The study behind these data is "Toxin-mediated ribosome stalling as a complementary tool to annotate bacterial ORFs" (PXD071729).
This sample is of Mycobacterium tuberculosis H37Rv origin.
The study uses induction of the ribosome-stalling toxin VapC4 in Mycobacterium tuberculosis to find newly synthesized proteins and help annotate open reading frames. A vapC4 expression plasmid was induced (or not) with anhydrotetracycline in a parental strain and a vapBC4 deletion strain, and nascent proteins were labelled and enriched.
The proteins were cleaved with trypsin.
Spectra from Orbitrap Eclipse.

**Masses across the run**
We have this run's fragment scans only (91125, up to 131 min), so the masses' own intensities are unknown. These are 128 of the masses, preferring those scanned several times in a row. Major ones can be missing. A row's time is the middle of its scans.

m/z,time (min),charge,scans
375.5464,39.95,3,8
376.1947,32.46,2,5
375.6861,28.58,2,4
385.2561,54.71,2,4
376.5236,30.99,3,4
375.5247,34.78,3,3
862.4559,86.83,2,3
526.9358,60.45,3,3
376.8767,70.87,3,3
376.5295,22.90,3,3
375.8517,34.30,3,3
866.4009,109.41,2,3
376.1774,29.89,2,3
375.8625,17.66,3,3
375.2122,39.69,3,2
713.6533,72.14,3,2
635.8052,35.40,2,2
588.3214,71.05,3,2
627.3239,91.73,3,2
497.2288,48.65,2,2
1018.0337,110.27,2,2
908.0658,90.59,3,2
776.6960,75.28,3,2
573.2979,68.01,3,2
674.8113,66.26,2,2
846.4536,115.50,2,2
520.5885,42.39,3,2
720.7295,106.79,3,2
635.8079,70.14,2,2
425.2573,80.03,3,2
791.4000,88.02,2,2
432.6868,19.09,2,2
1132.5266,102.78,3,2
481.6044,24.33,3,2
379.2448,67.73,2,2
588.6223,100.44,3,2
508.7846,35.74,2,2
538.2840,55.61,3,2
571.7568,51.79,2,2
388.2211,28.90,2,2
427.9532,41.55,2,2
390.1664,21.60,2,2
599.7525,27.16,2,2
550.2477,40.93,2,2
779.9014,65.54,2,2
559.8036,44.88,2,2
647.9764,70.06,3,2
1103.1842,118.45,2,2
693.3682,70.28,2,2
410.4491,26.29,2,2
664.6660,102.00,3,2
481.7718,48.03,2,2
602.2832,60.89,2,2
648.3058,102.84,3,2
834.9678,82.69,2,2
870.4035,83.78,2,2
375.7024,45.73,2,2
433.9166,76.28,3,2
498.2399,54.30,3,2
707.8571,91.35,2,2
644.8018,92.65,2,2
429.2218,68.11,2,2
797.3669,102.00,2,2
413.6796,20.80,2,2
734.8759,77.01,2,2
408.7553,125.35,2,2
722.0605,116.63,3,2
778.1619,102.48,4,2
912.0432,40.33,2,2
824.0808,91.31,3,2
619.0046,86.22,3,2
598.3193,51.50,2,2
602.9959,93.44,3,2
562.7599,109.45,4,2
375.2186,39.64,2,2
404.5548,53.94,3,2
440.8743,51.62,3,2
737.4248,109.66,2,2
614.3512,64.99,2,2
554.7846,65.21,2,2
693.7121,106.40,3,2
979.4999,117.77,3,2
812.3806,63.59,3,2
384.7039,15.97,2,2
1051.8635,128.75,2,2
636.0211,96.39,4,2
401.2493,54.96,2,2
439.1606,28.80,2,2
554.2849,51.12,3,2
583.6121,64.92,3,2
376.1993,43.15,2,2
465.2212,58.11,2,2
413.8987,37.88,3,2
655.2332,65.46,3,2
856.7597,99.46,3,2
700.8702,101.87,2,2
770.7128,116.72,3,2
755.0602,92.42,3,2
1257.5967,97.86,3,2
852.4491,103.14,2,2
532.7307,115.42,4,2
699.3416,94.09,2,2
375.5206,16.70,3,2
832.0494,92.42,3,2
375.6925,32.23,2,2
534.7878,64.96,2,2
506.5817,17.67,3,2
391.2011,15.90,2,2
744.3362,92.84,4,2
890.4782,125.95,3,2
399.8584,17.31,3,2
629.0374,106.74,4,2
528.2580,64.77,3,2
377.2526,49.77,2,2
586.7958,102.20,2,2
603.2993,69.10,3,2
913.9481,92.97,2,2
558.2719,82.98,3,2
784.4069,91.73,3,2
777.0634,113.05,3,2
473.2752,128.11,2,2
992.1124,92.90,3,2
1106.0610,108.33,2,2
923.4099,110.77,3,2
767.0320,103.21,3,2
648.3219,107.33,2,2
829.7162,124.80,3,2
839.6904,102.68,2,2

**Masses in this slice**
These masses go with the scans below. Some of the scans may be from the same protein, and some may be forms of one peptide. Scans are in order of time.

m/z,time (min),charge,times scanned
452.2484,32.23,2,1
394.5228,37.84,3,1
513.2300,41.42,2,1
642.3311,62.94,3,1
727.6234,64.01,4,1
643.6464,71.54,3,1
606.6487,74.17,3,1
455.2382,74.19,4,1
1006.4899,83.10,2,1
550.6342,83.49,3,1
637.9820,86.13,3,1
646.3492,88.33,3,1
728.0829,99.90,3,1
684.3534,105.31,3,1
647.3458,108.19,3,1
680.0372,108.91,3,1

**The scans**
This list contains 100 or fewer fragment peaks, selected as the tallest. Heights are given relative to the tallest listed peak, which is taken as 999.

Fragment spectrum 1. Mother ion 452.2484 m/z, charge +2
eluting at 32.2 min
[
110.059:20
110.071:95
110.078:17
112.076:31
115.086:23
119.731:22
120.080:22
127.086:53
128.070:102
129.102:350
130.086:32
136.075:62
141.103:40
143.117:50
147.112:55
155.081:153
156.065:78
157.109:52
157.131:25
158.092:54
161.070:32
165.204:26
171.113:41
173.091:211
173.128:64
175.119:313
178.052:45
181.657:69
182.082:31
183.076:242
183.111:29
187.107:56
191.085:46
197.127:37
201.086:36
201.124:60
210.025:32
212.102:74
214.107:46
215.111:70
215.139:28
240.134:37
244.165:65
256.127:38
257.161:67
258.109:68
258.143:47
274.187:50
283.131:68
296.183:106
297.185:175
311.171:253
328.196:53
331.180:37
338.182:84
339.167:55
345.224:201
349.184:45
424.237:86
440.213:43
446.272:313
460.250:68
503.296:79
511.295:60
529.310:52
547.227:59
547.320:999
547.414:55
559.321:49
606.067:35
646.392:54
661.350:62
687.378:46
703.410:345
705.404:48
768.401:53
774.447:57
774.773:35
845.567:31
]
Peak annotations: y(1) (175.119), y(2) (274.187), y(3) (345.224), y(4) (446.272), y(5) (547.320), y(6) (646.392), y(7) (703.410), y(8) (774.447), b(2) (201.086), b(3) (258.109), y(1)-H2O (157.109), y(1)-NH3 (158.092), y(2)-NH3 (257.161), y(3)-NH3 (328.196), y(5)-H2O (529.310), b(2)-H2O (183.076), b(4)-H2O (339.167), b(5)-H2O (440.213), a(2) (173.091), int(AV-CO) (143.117), int(AV) (171.113), int(VT-CO) (173.128), int(VT) (201.124), int(GVT-H2O) (240.134), int(GVT) (258.143)
Call: EAGVTTAVR, very strong, 99%

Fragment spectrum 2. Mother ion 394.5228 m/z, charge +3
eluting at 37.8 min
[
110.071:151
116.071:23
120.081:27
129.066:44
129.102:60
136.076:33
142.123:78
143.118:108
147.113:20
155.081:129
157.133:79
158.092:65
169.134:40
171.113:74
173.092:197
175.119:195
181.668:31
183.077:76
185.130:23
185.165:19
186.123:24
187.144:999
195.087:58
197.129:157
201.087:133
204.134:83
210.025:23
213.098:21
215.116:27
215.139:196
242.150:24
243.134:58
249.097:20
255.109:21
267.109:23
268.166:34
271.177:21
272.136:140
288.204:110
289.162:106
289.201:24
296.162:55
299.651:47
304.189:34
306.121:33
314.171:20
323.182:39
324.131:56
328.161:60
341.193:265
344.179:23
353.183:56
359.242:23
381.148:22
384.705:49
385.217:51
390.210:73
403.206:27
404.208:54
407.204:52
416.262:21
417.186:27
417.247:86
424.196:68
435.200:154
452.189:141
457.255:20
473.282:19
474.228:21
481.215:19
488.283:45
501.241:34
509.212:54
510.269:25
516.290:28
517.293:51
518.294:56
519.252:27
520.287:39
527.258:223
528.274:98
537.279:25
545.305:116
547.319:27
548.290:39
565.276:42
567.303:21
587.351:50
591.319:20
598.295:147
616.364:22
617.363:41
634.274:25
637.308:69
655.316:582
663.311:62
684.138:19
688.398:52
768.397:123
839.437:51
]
Peak annotations: y(1) (175.119), y(3) (289.162), y(4) (390.210), y(5) (519.252), y(6) (634.274), b(2) (272.136), b(3) (435.200), b(5) (663.311), y(1)-NH3 (158.092), y(2)-NH3 (215.116), y(5)-H2O (501.241), b(2)-NH3 (255.109), b(3)-H2O (417.186), a(3) (407.204), imm Y (136.076)
Call: RDYLDETGGR, strong, 90%
Likely co-fragmented peptide: TIEALGAGEHGK/3 at m/z 394.88, with y(1) (147.113), y(2) (204.134), b(2) (215.139), y(3) (341.193), y(5) (527.258), y(6) (598.295), y(7) (655.316), y(8) (768.397), y(9) (839.437)

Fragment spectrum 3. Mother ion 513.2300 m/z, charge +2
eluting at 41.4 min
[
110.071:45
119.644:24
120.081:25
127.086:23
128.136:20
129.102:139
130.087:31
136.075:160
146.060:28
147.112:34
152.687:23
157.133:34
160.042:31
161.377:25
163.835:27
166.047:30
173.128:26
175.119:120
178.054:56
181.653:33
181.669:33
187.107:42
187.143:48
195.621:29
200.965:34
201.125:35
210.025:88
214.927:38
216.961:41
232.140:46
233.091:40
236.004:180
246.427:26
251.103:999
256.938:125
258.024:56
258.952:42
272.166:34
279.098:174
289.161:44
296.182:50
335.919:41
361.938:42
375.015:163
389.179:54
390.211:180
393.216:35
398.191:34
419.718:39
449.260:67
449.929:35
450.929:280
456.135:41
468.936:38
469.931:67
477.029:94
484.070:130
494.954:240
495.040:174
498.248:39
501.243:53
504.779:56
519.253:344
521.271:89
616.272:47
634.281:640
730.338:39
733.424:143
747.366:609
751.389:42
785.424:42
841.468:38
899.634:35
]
Relative to scan 2, this peptide measures about 156.10 Da lighter. Shared peaks include scan 2's y(1), y(3), y(4), y(5) and y(6). Shifted by that mass: scan 2's b(3) to 279.098 (b(2) here).
Peak annotations: y(1) (175.119), y(2) (232.140), y(3) (289.161), y(4) (390.211), y(5) (519.253), y(6) (634.281), y(7) (747.366), b(2) (279.098), y(5)-H2O (501.243), y(6)-H2O (616.272), y(7)-NH3 (730.338), a(2) (251.103), imm Y (136.075)
Call: DYLDETGGR, very strong, 99%

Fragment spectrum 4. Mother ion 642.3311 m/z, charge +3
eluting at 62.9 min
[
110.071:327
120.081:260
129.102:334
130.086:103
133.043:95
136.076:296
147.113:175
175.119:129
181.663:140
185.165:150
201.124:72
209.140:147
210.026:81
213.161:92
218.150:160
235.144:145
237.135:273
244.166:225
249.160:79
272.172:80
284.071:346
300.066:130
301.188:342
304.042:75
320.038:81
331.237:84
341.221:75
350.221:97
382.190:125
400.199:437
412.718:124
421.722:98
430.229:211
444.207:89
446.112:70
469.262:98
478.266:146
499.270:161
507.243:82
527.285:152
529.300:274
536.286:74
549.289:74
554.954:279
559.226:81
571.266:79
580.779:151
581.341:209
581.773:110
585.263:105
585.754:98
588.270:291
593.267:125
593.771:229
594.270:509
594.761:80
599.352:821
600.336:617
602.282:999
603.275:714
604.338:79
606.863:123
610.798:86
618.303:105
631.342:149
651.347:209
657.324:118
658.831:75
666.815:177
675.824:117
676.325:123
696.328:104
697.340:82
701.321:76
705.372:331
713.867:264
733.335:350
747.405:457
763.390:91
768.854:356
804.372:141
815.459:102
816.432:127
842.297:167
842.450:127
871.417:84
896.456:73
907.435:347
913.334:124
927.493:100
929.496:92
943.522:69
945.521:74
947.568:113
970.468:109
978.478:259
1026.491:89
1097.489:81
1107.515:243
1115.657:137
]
Peak annotations: y(1) (147.113), y(2) (218.150), y(3) (331.237), y(6) (604.338), y(7) (705.372), y(8) (842.450), y(8)++ (421.722), y(9)++ (478.266), y(13)++ (657.324), y(14)++ (713.867), y(15)++ (763.390), y(16)+++ (554.954), b(3) (400.199), b(4) (499.270), b(9) (970.468), b(11)++ (610.798), y(1)-H2O (129.102), y(1)-NH3 (130.086), y(2)-NH3 (201.124), y(8)-H2O++ (412.718), y(9)-H2O++ (469.262), b(3)-H2O (382.190), a(2) (235.144), int(HVL) (350.221), imm H (110.071), imm Y (136.076)
Call: YVHVLADGDIHTSGELAK, very strong, 99%

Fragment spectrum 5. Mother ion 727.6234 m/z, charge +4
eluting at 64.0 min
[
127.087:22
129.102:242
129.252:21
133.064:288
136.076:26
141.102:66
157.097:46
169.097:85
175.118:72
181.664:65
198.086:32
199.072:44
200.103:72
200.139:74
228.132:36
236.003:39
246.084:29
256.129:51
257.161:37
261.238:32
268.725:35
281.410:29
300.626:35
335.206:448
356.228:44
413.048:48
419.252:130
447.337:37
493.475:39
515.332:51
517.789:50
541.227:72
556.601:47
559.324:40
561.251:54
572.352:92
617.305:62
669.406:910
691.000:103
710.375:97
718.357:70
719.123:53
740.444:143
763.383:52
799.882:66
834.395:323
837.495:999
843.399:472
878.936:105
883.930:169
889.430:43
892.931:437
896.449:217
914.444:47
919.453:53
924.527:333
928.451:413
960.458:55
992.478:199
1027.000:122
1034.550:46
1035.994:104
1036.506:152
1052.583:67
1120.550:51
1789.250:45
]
Peak annotations: y(1) (175.118), y(5) (515.332), y(6) (572.352), y(7) (669.406), y(7)++ (335.206), y(8) (740.444), y(9) (837.495), y(9)++ (419.252), y(10) (924.527), y(11) (1052.583), b(2) (157.097), b(3) (228.132), b(4) (356.228), b(8) (710.375), b(10) (896.449), b(16)++ (799.882), b(17)++ (843.399), b(18)++ (892.931), b(19)++ (928.451), b(20)++ (992.478), b(21)++ (1035.994), b(21)+++ (691.000), y(11)-H2O++ (517.789), b(17)-H2O++ (834.395), b(18)-H2O++ (883.930), b(19)-H2O++ (919.453), b(21)-H2O++ (1027.000), a(2) (129.102), a(3) (200.139), int(PA-CO) (141.102), int(PA) (169.097), int(AQ) (200.103), int(SPA) (256.129), int(GAK) (257.161), int(PAGEAD) (541.227), imm Y (136.076)
Call: VGAKPAGEADPYRDNGSVAQSPAPGGLGIR, very strong, 99%

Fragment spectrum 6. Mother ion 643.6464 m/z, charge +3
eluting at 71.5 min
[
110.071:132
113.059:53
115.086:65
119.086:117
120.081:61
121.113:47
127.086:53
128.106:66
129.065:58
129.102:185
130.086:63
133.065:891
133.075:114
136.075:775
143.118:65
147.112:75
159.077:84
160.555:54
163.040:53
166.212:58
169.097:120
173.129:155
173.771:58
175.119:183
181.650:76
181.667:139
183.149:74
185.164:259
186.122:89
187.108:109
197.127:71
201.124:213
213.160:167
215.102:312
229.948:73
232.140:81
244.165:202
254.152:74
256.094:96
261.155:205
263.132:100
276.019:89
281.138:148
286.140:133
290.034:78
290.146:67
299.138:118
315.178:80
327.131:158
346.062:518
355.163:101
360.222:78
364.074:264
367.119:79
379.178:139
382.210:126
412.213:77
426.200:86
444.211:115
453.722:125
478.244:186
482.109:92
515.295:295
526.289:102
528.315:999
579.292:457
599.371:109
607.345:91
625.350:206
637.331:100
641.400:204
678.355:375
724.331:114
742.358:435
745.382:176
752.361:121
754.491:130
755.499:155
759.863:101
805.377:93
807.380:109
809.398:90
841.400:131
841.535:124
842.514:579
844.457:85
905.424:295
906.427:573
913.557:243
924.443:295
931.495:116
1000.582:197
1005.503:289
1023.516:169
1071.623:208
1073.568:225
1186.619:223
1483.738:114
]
Peak annotations: y(1) (175.119), y(2) (232.140), y(3) (379.178), y(4) (478.244), y(5) (579.292), y(5)++ (290.146), y(6) (742.358), y(7) (905.424), b(2) (201.124), b(6) (637.331), b(7) (752.361), b(9) (924.443), b(10) (1023.516), y(3)-CH4SO (315.178), y(5)-CH4SO (515.295), y(6)-CH4SO (678.355), y(7)-H2O++ (444.211), b(3)-H2O (254.152), b(8)-H2O (805.377), b(9)-H2O (906.427), b(9)-H2O++ (453.722), b(10)-H2O (1005.503), a(2) (173.129), a(3) (244.165), int(VYY) (426.200), imm H (110.071), imm Y (136.075)
Call: VTADLHDATVYYTVM(+15.99)GR picked at isotope +1, very strong, 99%

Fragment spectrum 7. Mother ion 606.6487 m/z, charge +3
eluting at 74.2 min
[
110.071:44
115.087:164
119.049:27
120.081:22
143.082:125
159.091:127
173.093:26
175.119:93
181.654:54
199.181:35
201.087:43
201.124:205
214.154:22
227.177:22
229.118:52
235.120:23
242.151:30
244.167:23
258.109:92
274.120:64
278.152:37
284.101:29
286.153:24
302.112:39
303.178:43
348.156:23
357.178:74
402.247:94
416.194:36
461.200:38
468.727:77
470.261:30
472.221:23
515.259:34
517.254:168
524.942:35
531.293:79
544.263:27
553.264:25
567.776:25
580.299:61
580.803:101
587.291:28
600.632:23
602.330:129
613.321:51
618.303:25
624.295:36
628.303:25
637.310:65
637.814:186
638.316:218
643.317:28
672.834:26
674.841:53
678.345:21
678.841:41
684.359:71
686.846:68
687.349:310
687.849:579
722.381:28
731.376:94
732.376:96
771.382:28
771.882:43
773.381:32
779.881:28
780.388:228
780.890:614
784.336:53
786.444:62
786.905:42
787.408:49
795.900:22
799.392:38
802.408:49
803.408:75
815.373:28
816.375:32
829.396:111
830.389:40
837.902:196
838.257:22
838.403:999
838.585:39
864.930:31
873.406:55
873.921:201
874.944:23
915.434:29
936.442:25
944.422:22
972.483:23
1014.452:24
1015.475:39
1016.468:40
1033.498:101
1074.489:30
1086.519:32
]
Peak annotations: y(1) (175.119), y(5) (613.321), y(6) (684.359), y(7) (799.392), y(8) (936.442), y(8)++ (468.727), y(9) (1033.498), y(9)++ (517.254), y(10)++ (567.776), y(11)++ (618.303), y(12)++ (674.841), y(13)++ (731.376), b(2) (229.118), b(3) (357.178), b(4) (470.261), y(9)-H2O (1015.475), y(9)-NH3 (1016.468), y(13)-H2O++ (722.381), y(14)-NH3++ (786.905), a(2) (201.124), imm H (110.071), imm F (120.081), y(14)-NH3++ M+1 (787.408)
Call: DIQLITTPHDAPGFHR, very strong, 99%
Likely co-fragmented peptide: AADWVDRAEAEAEVQR/3 at m/z 605.96, with b(2) (143.082), b(3) (258.109), y(2) (303.178), y(3) (402.247), y(4) (531.293), y(5) (602.330), y(7) (802.408)

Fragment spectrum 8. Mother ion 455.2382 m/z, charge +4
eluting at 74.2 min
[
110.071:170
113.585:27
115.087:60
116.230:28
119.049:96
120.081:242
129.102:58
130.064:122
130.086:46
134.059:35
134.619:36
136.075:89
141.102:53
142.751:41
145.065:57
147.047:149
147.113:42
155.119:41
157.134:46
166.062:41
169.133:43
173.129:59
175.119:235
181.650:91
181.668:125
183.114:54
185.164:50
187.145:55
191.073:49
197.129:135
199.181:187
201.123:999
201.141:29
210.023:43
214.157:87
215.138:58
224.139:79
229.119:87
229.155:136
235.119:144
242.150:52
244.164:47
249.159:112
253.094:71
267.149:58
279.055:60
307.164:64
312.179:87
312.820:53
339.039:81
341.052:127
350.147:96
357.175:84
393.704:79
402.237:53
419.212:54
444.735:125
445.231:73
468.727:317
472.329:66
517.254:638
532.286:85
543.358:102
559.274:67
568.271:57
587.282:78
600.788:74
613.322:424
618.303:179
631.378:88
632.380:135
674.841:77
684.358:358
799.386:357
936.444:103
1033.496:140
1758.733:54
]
Same neutral mass as scan 7, at another charge and at about the same time. The peaks in common include that scan's y(6), y(7), y(8), y(8)++, y(9), y(9)++, y(11)++ and y(12)++.
Peak annotations: y(1) (175.119), y(2) (312.179), y(5) (613.322), y(5)++ (307.164), y(6) (684.358), y(7) (799.386), y(8) (936.444), y(8)++ (468.727), y(8)+++ (312.820), y(9) (1033.496), y(9)++ (517.254), y(11)++ (618.303), y(12)++ (674.841), b(2) (229.119), b(3) (357.175), a(2) (201.123), int(IT-CO) (187.145), int(IT-H2O) (197.129), int(IQ-CO) (214.157), int(IT) (215.138), int(PH) (235.119), int(IQ) (242.150), int(HD) (253.094), int(PHD) (350.147), imm H (110.071), imm F (120.081)
Call: DIQLITTPHDAPGFHR, very strong, 99%

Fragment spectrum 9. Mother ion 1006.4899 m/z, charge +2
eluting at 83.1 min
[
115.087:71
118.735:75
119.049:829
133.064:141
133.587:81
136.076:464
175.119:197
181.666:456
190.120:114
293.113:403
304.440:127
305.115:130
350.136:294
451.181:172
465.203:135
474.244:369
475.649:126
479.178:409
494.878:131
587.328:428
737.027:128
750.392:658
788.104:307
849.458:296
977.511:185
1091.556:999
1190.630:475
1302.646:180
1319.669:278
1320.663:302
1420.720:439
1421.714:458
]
Peak annotations: y(1) (175.119), y(4) (474.244), y(5) (587.328), y(6) (750.392), y(7) (849.458), y(8) (977.511), y(9) (1091.556), y(10) (1190.630), y(11) (1319.669), y(12) (1420.720), b(3) (350.136), b(4) (479.178), y(11)-NH3 (1302.646), a(4) (451.181), int(EY) (293.113), imm Y (136.076), y(11) M+1 (1320.663), y(12) M+1 (1421.714)
Call: GEYEITEVNQVYLNQGR, very strong, 99%

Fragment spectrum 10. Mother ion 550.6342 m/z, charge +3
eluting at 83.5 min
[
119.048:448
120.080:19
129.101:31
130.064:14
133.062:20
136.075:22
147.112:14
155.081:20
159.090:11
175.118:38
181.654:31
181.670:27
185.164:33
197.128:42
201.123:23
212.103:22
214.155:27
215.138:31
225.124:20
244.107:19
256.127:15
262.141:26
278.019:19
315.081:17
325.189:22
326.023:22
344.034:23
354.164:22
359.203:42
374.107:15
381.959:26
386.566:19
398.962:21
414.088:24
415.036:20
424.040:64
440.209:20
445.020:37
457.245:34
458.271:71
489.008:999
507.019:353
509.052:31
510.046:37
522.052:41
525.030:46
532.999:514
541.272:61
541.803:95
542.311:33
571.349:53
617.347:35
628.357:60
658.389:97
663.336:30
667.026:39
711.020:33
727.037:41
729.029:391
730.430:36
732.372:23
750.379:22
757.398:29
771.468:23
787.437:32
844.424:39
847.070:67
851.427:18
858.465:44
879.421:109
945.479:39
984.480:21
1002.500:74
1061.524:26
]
Peak annotations: y(1) (175.118), y(3) (359.203), y(4) (458.271), y(5) (571.349), y(6) (658.389), y(7) (771.468), b(5) (663.336), b(6) (750.379), b(7) (879.421), b(7)++ (440.209), y(10)-NH3++ (542.311), b(6)-H2O (732.372), b(9)-H2O (1061.524), a(7) (851.427), imm Y (136.075)
Call: RTYELSEISIVPSR, strong, 90%

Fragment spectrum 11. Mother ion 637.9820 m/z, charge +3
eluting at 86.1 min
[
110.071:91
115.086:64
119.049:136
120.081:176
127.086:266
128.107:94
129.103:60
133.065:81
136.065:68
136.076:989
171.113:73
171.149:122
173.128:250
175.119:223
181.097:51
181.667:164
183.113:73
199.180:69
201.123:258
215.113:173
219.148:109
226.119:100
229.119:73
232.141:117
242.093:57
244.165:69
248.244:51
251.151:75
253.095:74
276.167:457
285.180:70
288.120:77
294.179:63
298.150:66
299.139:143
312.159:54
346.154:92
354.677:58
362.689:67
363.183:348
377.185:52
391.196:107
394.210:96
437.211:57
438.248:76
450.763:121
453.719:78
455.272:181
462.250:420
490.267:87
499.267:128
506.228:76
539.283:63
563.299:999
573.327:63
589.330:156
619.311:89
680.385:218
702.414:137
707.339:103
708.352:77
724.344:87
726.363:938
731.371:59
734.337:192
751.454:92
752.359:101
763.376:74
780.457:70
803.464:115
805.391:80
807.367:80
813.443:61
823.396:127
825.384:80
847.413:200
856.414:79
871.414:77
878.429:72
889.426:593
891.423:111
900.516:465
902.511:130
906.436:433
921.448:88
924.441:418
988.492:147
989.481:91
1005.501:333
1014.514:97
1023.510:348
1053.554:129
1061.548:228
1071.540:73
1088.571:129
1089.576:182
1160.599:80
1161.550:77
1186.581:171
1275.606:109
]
Peak annotations: y(1) (175.119), y(2) (232.141), y(3) (363.183), y(4) (462.250), y(5) (563.299), y(6) (726.363), y(7) (889.426), y(8) (988.492), y(10) (1160.599), y(11) (1275.606), y(13)++ (763.376), y(15)++ (856.414), b(2) (201.123), b(7) (752.359), b(8) (823.396), b(9) (924.441), b(10) (1023.510), b(11) (1186.581), y(2)-NH3 (215.113), y(3)-NH3 (346.154), y(6)-H2O (708.352), y(6)-H2O++ (354.677), y(7)-H2O (871.414), y(9)-H2O (1071.540), y(15)-H2O++ (847.413), b(2)-H2O (183.113), b(6)-H2O (619.311), b(7)-H2O (734.337), b(8)-H2O (805.391), b(9)-H2O (906.436), b(9)-H2O++ (453.719), b(10)-H2O (1005.501), a(2) (173.128), a(3) (244.165), int(DL) (229.119), int(LH) (251.151), int(HD) (253.095), int(TAD) (288.120), imm H (110.071), imm Y (136.076)
Call: VTADLHDATVYYTVMGR, very strong, 99%

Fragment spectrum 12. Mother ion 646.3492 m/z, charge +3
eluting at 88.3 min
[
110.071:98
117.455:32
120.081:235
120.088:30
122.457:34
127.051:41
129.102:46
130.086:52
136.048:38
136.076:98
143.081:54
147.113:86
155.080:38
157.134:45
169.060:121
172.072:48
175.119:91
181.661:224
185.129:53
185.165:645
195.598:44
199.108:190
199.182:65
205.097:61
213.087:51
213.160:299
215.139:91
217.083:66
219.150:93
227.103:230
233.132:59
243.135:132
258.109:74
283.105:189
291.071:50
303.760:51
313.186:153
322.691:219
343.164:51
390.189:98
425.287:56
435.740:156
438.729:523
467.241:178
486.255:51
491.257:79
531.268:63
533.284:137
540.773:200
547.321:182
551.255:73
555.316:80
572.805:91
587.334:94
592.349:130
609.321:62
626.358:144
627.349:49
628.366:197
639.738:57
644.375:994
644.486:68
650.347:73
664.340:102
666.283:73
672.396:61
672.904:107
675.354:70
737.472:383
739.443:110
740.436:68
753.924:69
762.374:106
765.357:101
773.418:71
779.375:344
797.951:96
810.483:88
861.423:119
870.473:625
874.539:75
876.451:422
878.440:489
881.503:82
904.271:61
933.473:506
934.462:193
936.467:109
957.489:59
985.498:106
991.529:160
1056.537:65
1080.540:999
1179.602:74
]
Peak annotations: y(1) (175.119), y(5) (547.321), y(6) (644.375), y(6)++ (322.691), y(7) (773.418), y(8) (870.473), y(8)++ (435.740), y(9) (985.498), y(10) (1056.537), b(2) (185.129), b(3) (313.186), b(7) (739.443), b(8) (810.483), b(9) (881.503), y(6)-H2O (626.358), y(6)-NH3 (627.349), a(2) (157.134), int(AAD) (258.109), int(EAAA) (343.164)
Call: IAQLLEAAAADPEPSTAIR, very strong, 99%
Likely co-fragmented peptide: LVFGPEEQFVK/2 at m/z 646.85, with y(1) (147.113), b(2) (213.160), y(7) (876.451), y(8) (933.473), y(9) (1080.540), y(10) (1179.602)

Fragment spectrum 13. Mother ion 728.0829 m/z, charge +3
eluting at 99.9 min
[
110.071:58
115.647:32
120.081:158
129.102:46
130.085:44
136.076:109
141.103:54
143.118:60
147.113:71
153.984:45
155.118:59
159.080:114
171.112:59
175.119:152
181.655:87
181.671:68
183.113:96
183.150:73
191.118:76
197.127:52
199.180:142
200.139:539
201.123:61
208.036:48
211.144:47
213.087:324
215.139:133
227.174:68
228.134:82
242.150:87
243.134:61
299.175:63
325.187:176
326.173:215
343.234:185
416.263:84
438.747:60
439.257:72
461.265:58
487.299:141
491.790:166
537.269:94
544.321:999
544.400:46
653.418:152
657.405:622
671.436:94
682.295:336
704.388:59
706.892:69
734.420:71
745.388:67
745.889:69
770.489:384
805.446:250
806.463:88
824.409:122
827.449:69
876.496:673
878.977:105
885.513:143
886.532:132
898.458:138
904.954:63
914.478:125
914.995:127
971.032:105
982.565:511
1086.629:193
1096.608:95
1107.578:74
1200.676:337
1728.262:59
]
Peak annotations: y(1) (175.119), y(4) (416.263), y(5) (487.299), y(6) (544.321), y(7) (657.405), y(8) (770.489), y(9) (885.513), y(10) (982.565), y(10)++ (491.790), y(11) (1096.608), b(2) (227.174), b(6) (734.420), b(7) (805.446), b(8) (876.496), b(8)++ (438.747), b(10) (1086.629), b(11) (1200.676), b(13)++ (706.892), a(2) (199.180), int(LG-CO) (143.118), int(LG) (171.112), int(PL-CO) (183.150), int(LN-CO) (200.139), int(PL) (211.144), int(PD) (213.087), int(EL-CO) (215.139), int(LN) (228.134), int(LQ) (242.150), int(EL) (243.134), int(PLN) (325.187), int(PDL) (326.173), int(PDLL) (439.257), int(PLNPD) (537.269), imm H (110.071)
Call: LLQELHAAPLNPDLLGAAVAR, very strong, 99%

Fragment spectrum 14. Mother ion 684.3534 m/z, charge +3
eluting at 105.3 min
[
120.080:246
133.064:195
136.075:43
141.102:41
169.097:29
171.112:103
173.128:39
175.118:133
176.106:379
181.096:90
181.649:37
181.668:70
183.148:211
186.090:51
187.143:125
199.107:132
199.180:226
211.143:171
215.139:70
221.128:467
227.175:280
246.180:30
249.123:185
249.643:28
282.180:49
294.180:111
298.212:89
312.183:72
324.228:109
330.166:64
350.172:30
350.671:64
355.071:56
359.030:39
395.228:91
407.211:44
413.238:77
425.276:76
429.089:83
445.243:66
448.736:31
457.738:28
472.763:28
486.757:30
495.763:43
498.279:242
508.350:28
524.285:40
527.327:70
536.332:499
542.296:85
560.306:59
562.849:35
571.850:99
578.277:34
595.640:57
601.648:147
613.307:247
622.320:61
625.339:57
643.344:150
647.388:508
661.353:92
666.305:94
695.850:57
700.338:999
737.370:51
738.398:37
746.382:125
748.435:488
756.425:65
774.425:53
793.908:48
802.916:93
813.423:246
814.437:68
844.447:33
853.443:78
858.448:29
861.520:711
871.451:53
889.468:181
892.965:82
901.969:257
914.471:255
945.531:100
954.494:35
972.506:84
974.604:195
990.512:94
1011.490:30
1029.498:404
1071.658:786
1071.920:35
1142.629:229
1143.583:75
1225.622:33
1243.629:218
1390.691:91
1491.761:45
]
Peak annotations: y(1) (175.118), y(2) (312.183), y(4) (498.279), y(4)++ (249.643), y(5) (613.307), y(6) (700.338), y(6)++ (350.671), y(7) (813.423), y(7)++ (407.211), y(8) (914.471), y(8)++ (457.738), y(9) (1029.498), y(11) (1243.629), y(11)++ (622.320), y(12) (1390.691), y(12)++ (695.850), y(13) (1491.761), y(13)++ (746.382), y(14)++ (802.916), y(15)++ (853.443), y(16)++ (901.969), y(16)+++ (601.648), b(2) (249.123), b(5) (560.306), b(6) (661.353), y(8)-H2O++ (448.736), y(9)-H2O (1011.490), y(11)-H2O (1225.622), y(13)-H2O++ (737.370), y(14)-H2O++ (793.908), y(15)-H2O++ (844.447), y(16)-H2O++ (892.965), b(5)-H2O (542.296), b(6)-H2O (643.344), a(2) (221.128), int(TLD) (330.166), int(TFT) (350.172), int(TPTL) (413.238), imm F (120.080)
Call: FTPTLTFTLDTISDSVHR, very strong, 99%
Likely co-fragmented peptide: LLAPILTPVIYR/2 at m/z 684.93, with b(2) (227.175), b(3) (298.212), b(5) (508.350), y(5) (647.388), y(6) (748.435), y(7) (861.520), y(8) (974.604), y(9) (1071.658)

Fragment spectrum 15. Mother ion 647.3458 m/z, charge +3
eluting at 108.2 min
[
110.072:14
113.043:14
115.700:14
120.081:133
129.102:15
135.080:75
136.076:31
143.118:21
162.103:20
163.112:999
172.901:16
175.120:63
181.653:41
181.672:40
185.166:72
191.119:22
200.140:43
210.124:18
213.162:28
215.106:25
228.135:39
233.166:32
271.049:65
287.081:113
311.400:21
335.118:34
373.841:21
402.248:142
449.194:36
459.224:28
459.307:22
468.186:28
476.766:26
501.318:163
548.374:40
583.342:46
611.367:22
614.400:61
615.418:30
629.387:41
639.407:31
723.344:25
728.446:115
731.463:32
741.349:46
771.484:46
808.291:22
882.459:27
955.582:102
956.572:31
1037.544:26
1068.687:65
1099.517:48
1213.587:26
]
Peak annotations: y(1) (175.120), y(4) (402.248), y(5) (501.318), y(6) (614.400), y(7) (728.446), y(10) (955.582), b(2) (213.162), b(8) (741.349), b(12) (1099.517), b(8)-H2O (723.344), a(2) (185.166), int(LGG) (228.135), imm F (120.081)
Call: VLGGPSDDPFGGLNLVGGLR, strong, 90%

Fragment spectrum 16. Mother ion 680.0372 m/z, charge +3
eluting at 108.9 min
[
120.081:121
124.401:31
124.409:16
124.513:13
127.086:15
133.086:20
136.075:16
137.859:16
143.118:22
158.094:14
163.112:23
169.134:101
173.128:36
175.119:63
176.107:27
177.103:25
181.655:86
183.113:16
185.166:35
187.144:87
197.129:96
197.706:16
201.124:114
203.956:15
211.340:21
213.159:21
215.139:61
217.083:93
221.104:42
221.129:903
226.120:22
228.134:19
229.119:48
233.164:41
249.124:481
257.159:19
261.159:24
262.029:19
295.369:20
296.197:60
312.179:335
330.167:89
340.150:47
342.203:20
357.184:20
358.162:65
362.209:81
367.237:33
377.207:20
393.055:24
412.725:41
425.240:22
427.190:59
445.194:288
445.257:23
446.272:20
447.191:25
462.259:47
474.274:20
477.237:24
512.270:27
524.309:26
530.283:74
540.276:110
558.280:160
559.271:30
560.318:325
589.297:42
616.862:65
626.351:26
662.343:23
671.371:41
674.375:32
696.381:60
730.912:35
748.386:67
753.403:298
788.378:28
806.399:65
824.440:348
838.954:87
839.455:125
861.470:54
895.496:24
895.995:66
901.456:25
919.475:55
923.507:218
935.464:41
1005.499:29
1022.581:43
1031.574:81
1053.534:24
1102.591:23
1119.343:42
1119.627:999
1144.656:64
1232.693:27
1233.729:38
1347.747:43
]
Peak annotations: y(1) (175.119), y(2) (312.179), y(6) (696.381), y(7) (753.403), y(7)++ (377.207), y(8) (824.440), y(8)++ (412.725), y(9) (923.507), y(9)++ (462.259), y(10) (1022.581), y(11) (1119.627), y(11)++ (560.318), y(12)++ (616.862), y(13) (1347.747), y(13)++ (674.375), y(14)++ (730.912), y(16)++ (838.954), y(17)++ (895.496), b(2) (249.124), b(3) (362.209), b(7) (806.399), b(8) (919.475), y(1)-NH3 (158.094), y(11)-NH3 (1102.591), b(7)-H2O (788.378), b(8)-H2O (901.456), a(2) (221.129), int(PV-CO) (169.134), int(IS-CO) (173.128), int(IS-H2O) (183.113), int(VL-CO) (185.166), int(PV) (197.129), int(IS) (201.124), int(VL) (213.159), int(SE) (217.083), int(VAG) (228.134), int(LD) (229.119), int(PVV) (296.197), int(ISE) (330.167), int(ELD-H2O) (340.150), int(LDI) (342.203), int(ELD) (358.162), int(PVVA) (367.237), int(DIPV) (425.240), int(SELD) (445.194), int(FISE) (477.237), imm F (120.081), y(16)++ M+1 (839.455)
Call: TFISELDIPVVAGGVLDHR, very strong, 99%
Likely co-fragmented peptide: TLLGLLSEGLTNK/2 at m/z 679.90, with b(2) (215.139), y(2) (261.159), y(7) (748.386), y(8) (861.470), y(10) (1031.574), y(11) (1144.656)

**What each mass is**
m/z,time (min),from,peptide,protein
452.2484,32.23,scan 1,EAGVTTAVR,guaB3
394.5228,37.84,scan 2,RDYLDETGGR,guaB3
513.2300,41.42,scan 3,DYLDETGGR,guaB3
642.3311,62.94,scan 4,YVHVLADGDIHTSGELAK,guaB3
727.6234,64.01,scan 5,VGAKPAGEADPYRDNGSVAQSPAPGGLGIR,rbfA
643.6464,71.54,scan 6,VTADLHDATVYYTVM(+15.99)GR picked at isotope +1,rbfA
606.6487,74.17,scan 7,DIQLITTPHDAPGFHR,rmlA
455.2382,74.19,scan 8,DIQLITTPHDAPGFHR,rmlA
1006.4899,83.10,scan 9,GEYEITEVNQVYLNQGR,rmlA
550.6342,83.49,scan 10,RTYELSEISIVPSR,guaB3
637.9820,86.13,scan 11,VTADLHDATVYYTVMGR,rbfA
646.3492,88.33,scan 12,IAQLLEAAAADPEPSTAIR,guaB3
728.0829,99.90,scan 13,LLQELHAAPLNPDLLGAAVAR,guaB3
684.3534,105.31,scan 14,FTPTLTFTLDTISDSVHR,rbfA
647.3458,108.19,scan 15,VLGGPSDDPFGGLNLVGGLR,guaB3
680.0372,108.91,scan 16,TFISELDIPVVAGGVLDHR,guaB3

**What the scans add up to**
- Scans 1, 2, 3, 4, 10, 12, 13, 15 and 16: 9 peptides of Uncharacterized oxidoreductase Rv3410c (guaB3, P9WKI5). These scans cover residues 12-25, 90-129, 132-140, 184-202, 250-277 and 333-352 of its 375 residues.
- Scans 5, 6, 11 and 14: 3 peptides of Ribosome-binding factor A (rbfA, P9WHJ7). These scans cover residues 41-57, 91-108 and 128-157 of its 183 residues.
- Scans 7, 8 and 9: 2 peptides of Glucose-1-phosphate thymidylyltransferase (rmlA, P9WH13). These scans cover residues 48-63 and 192-208 of its 288 residues.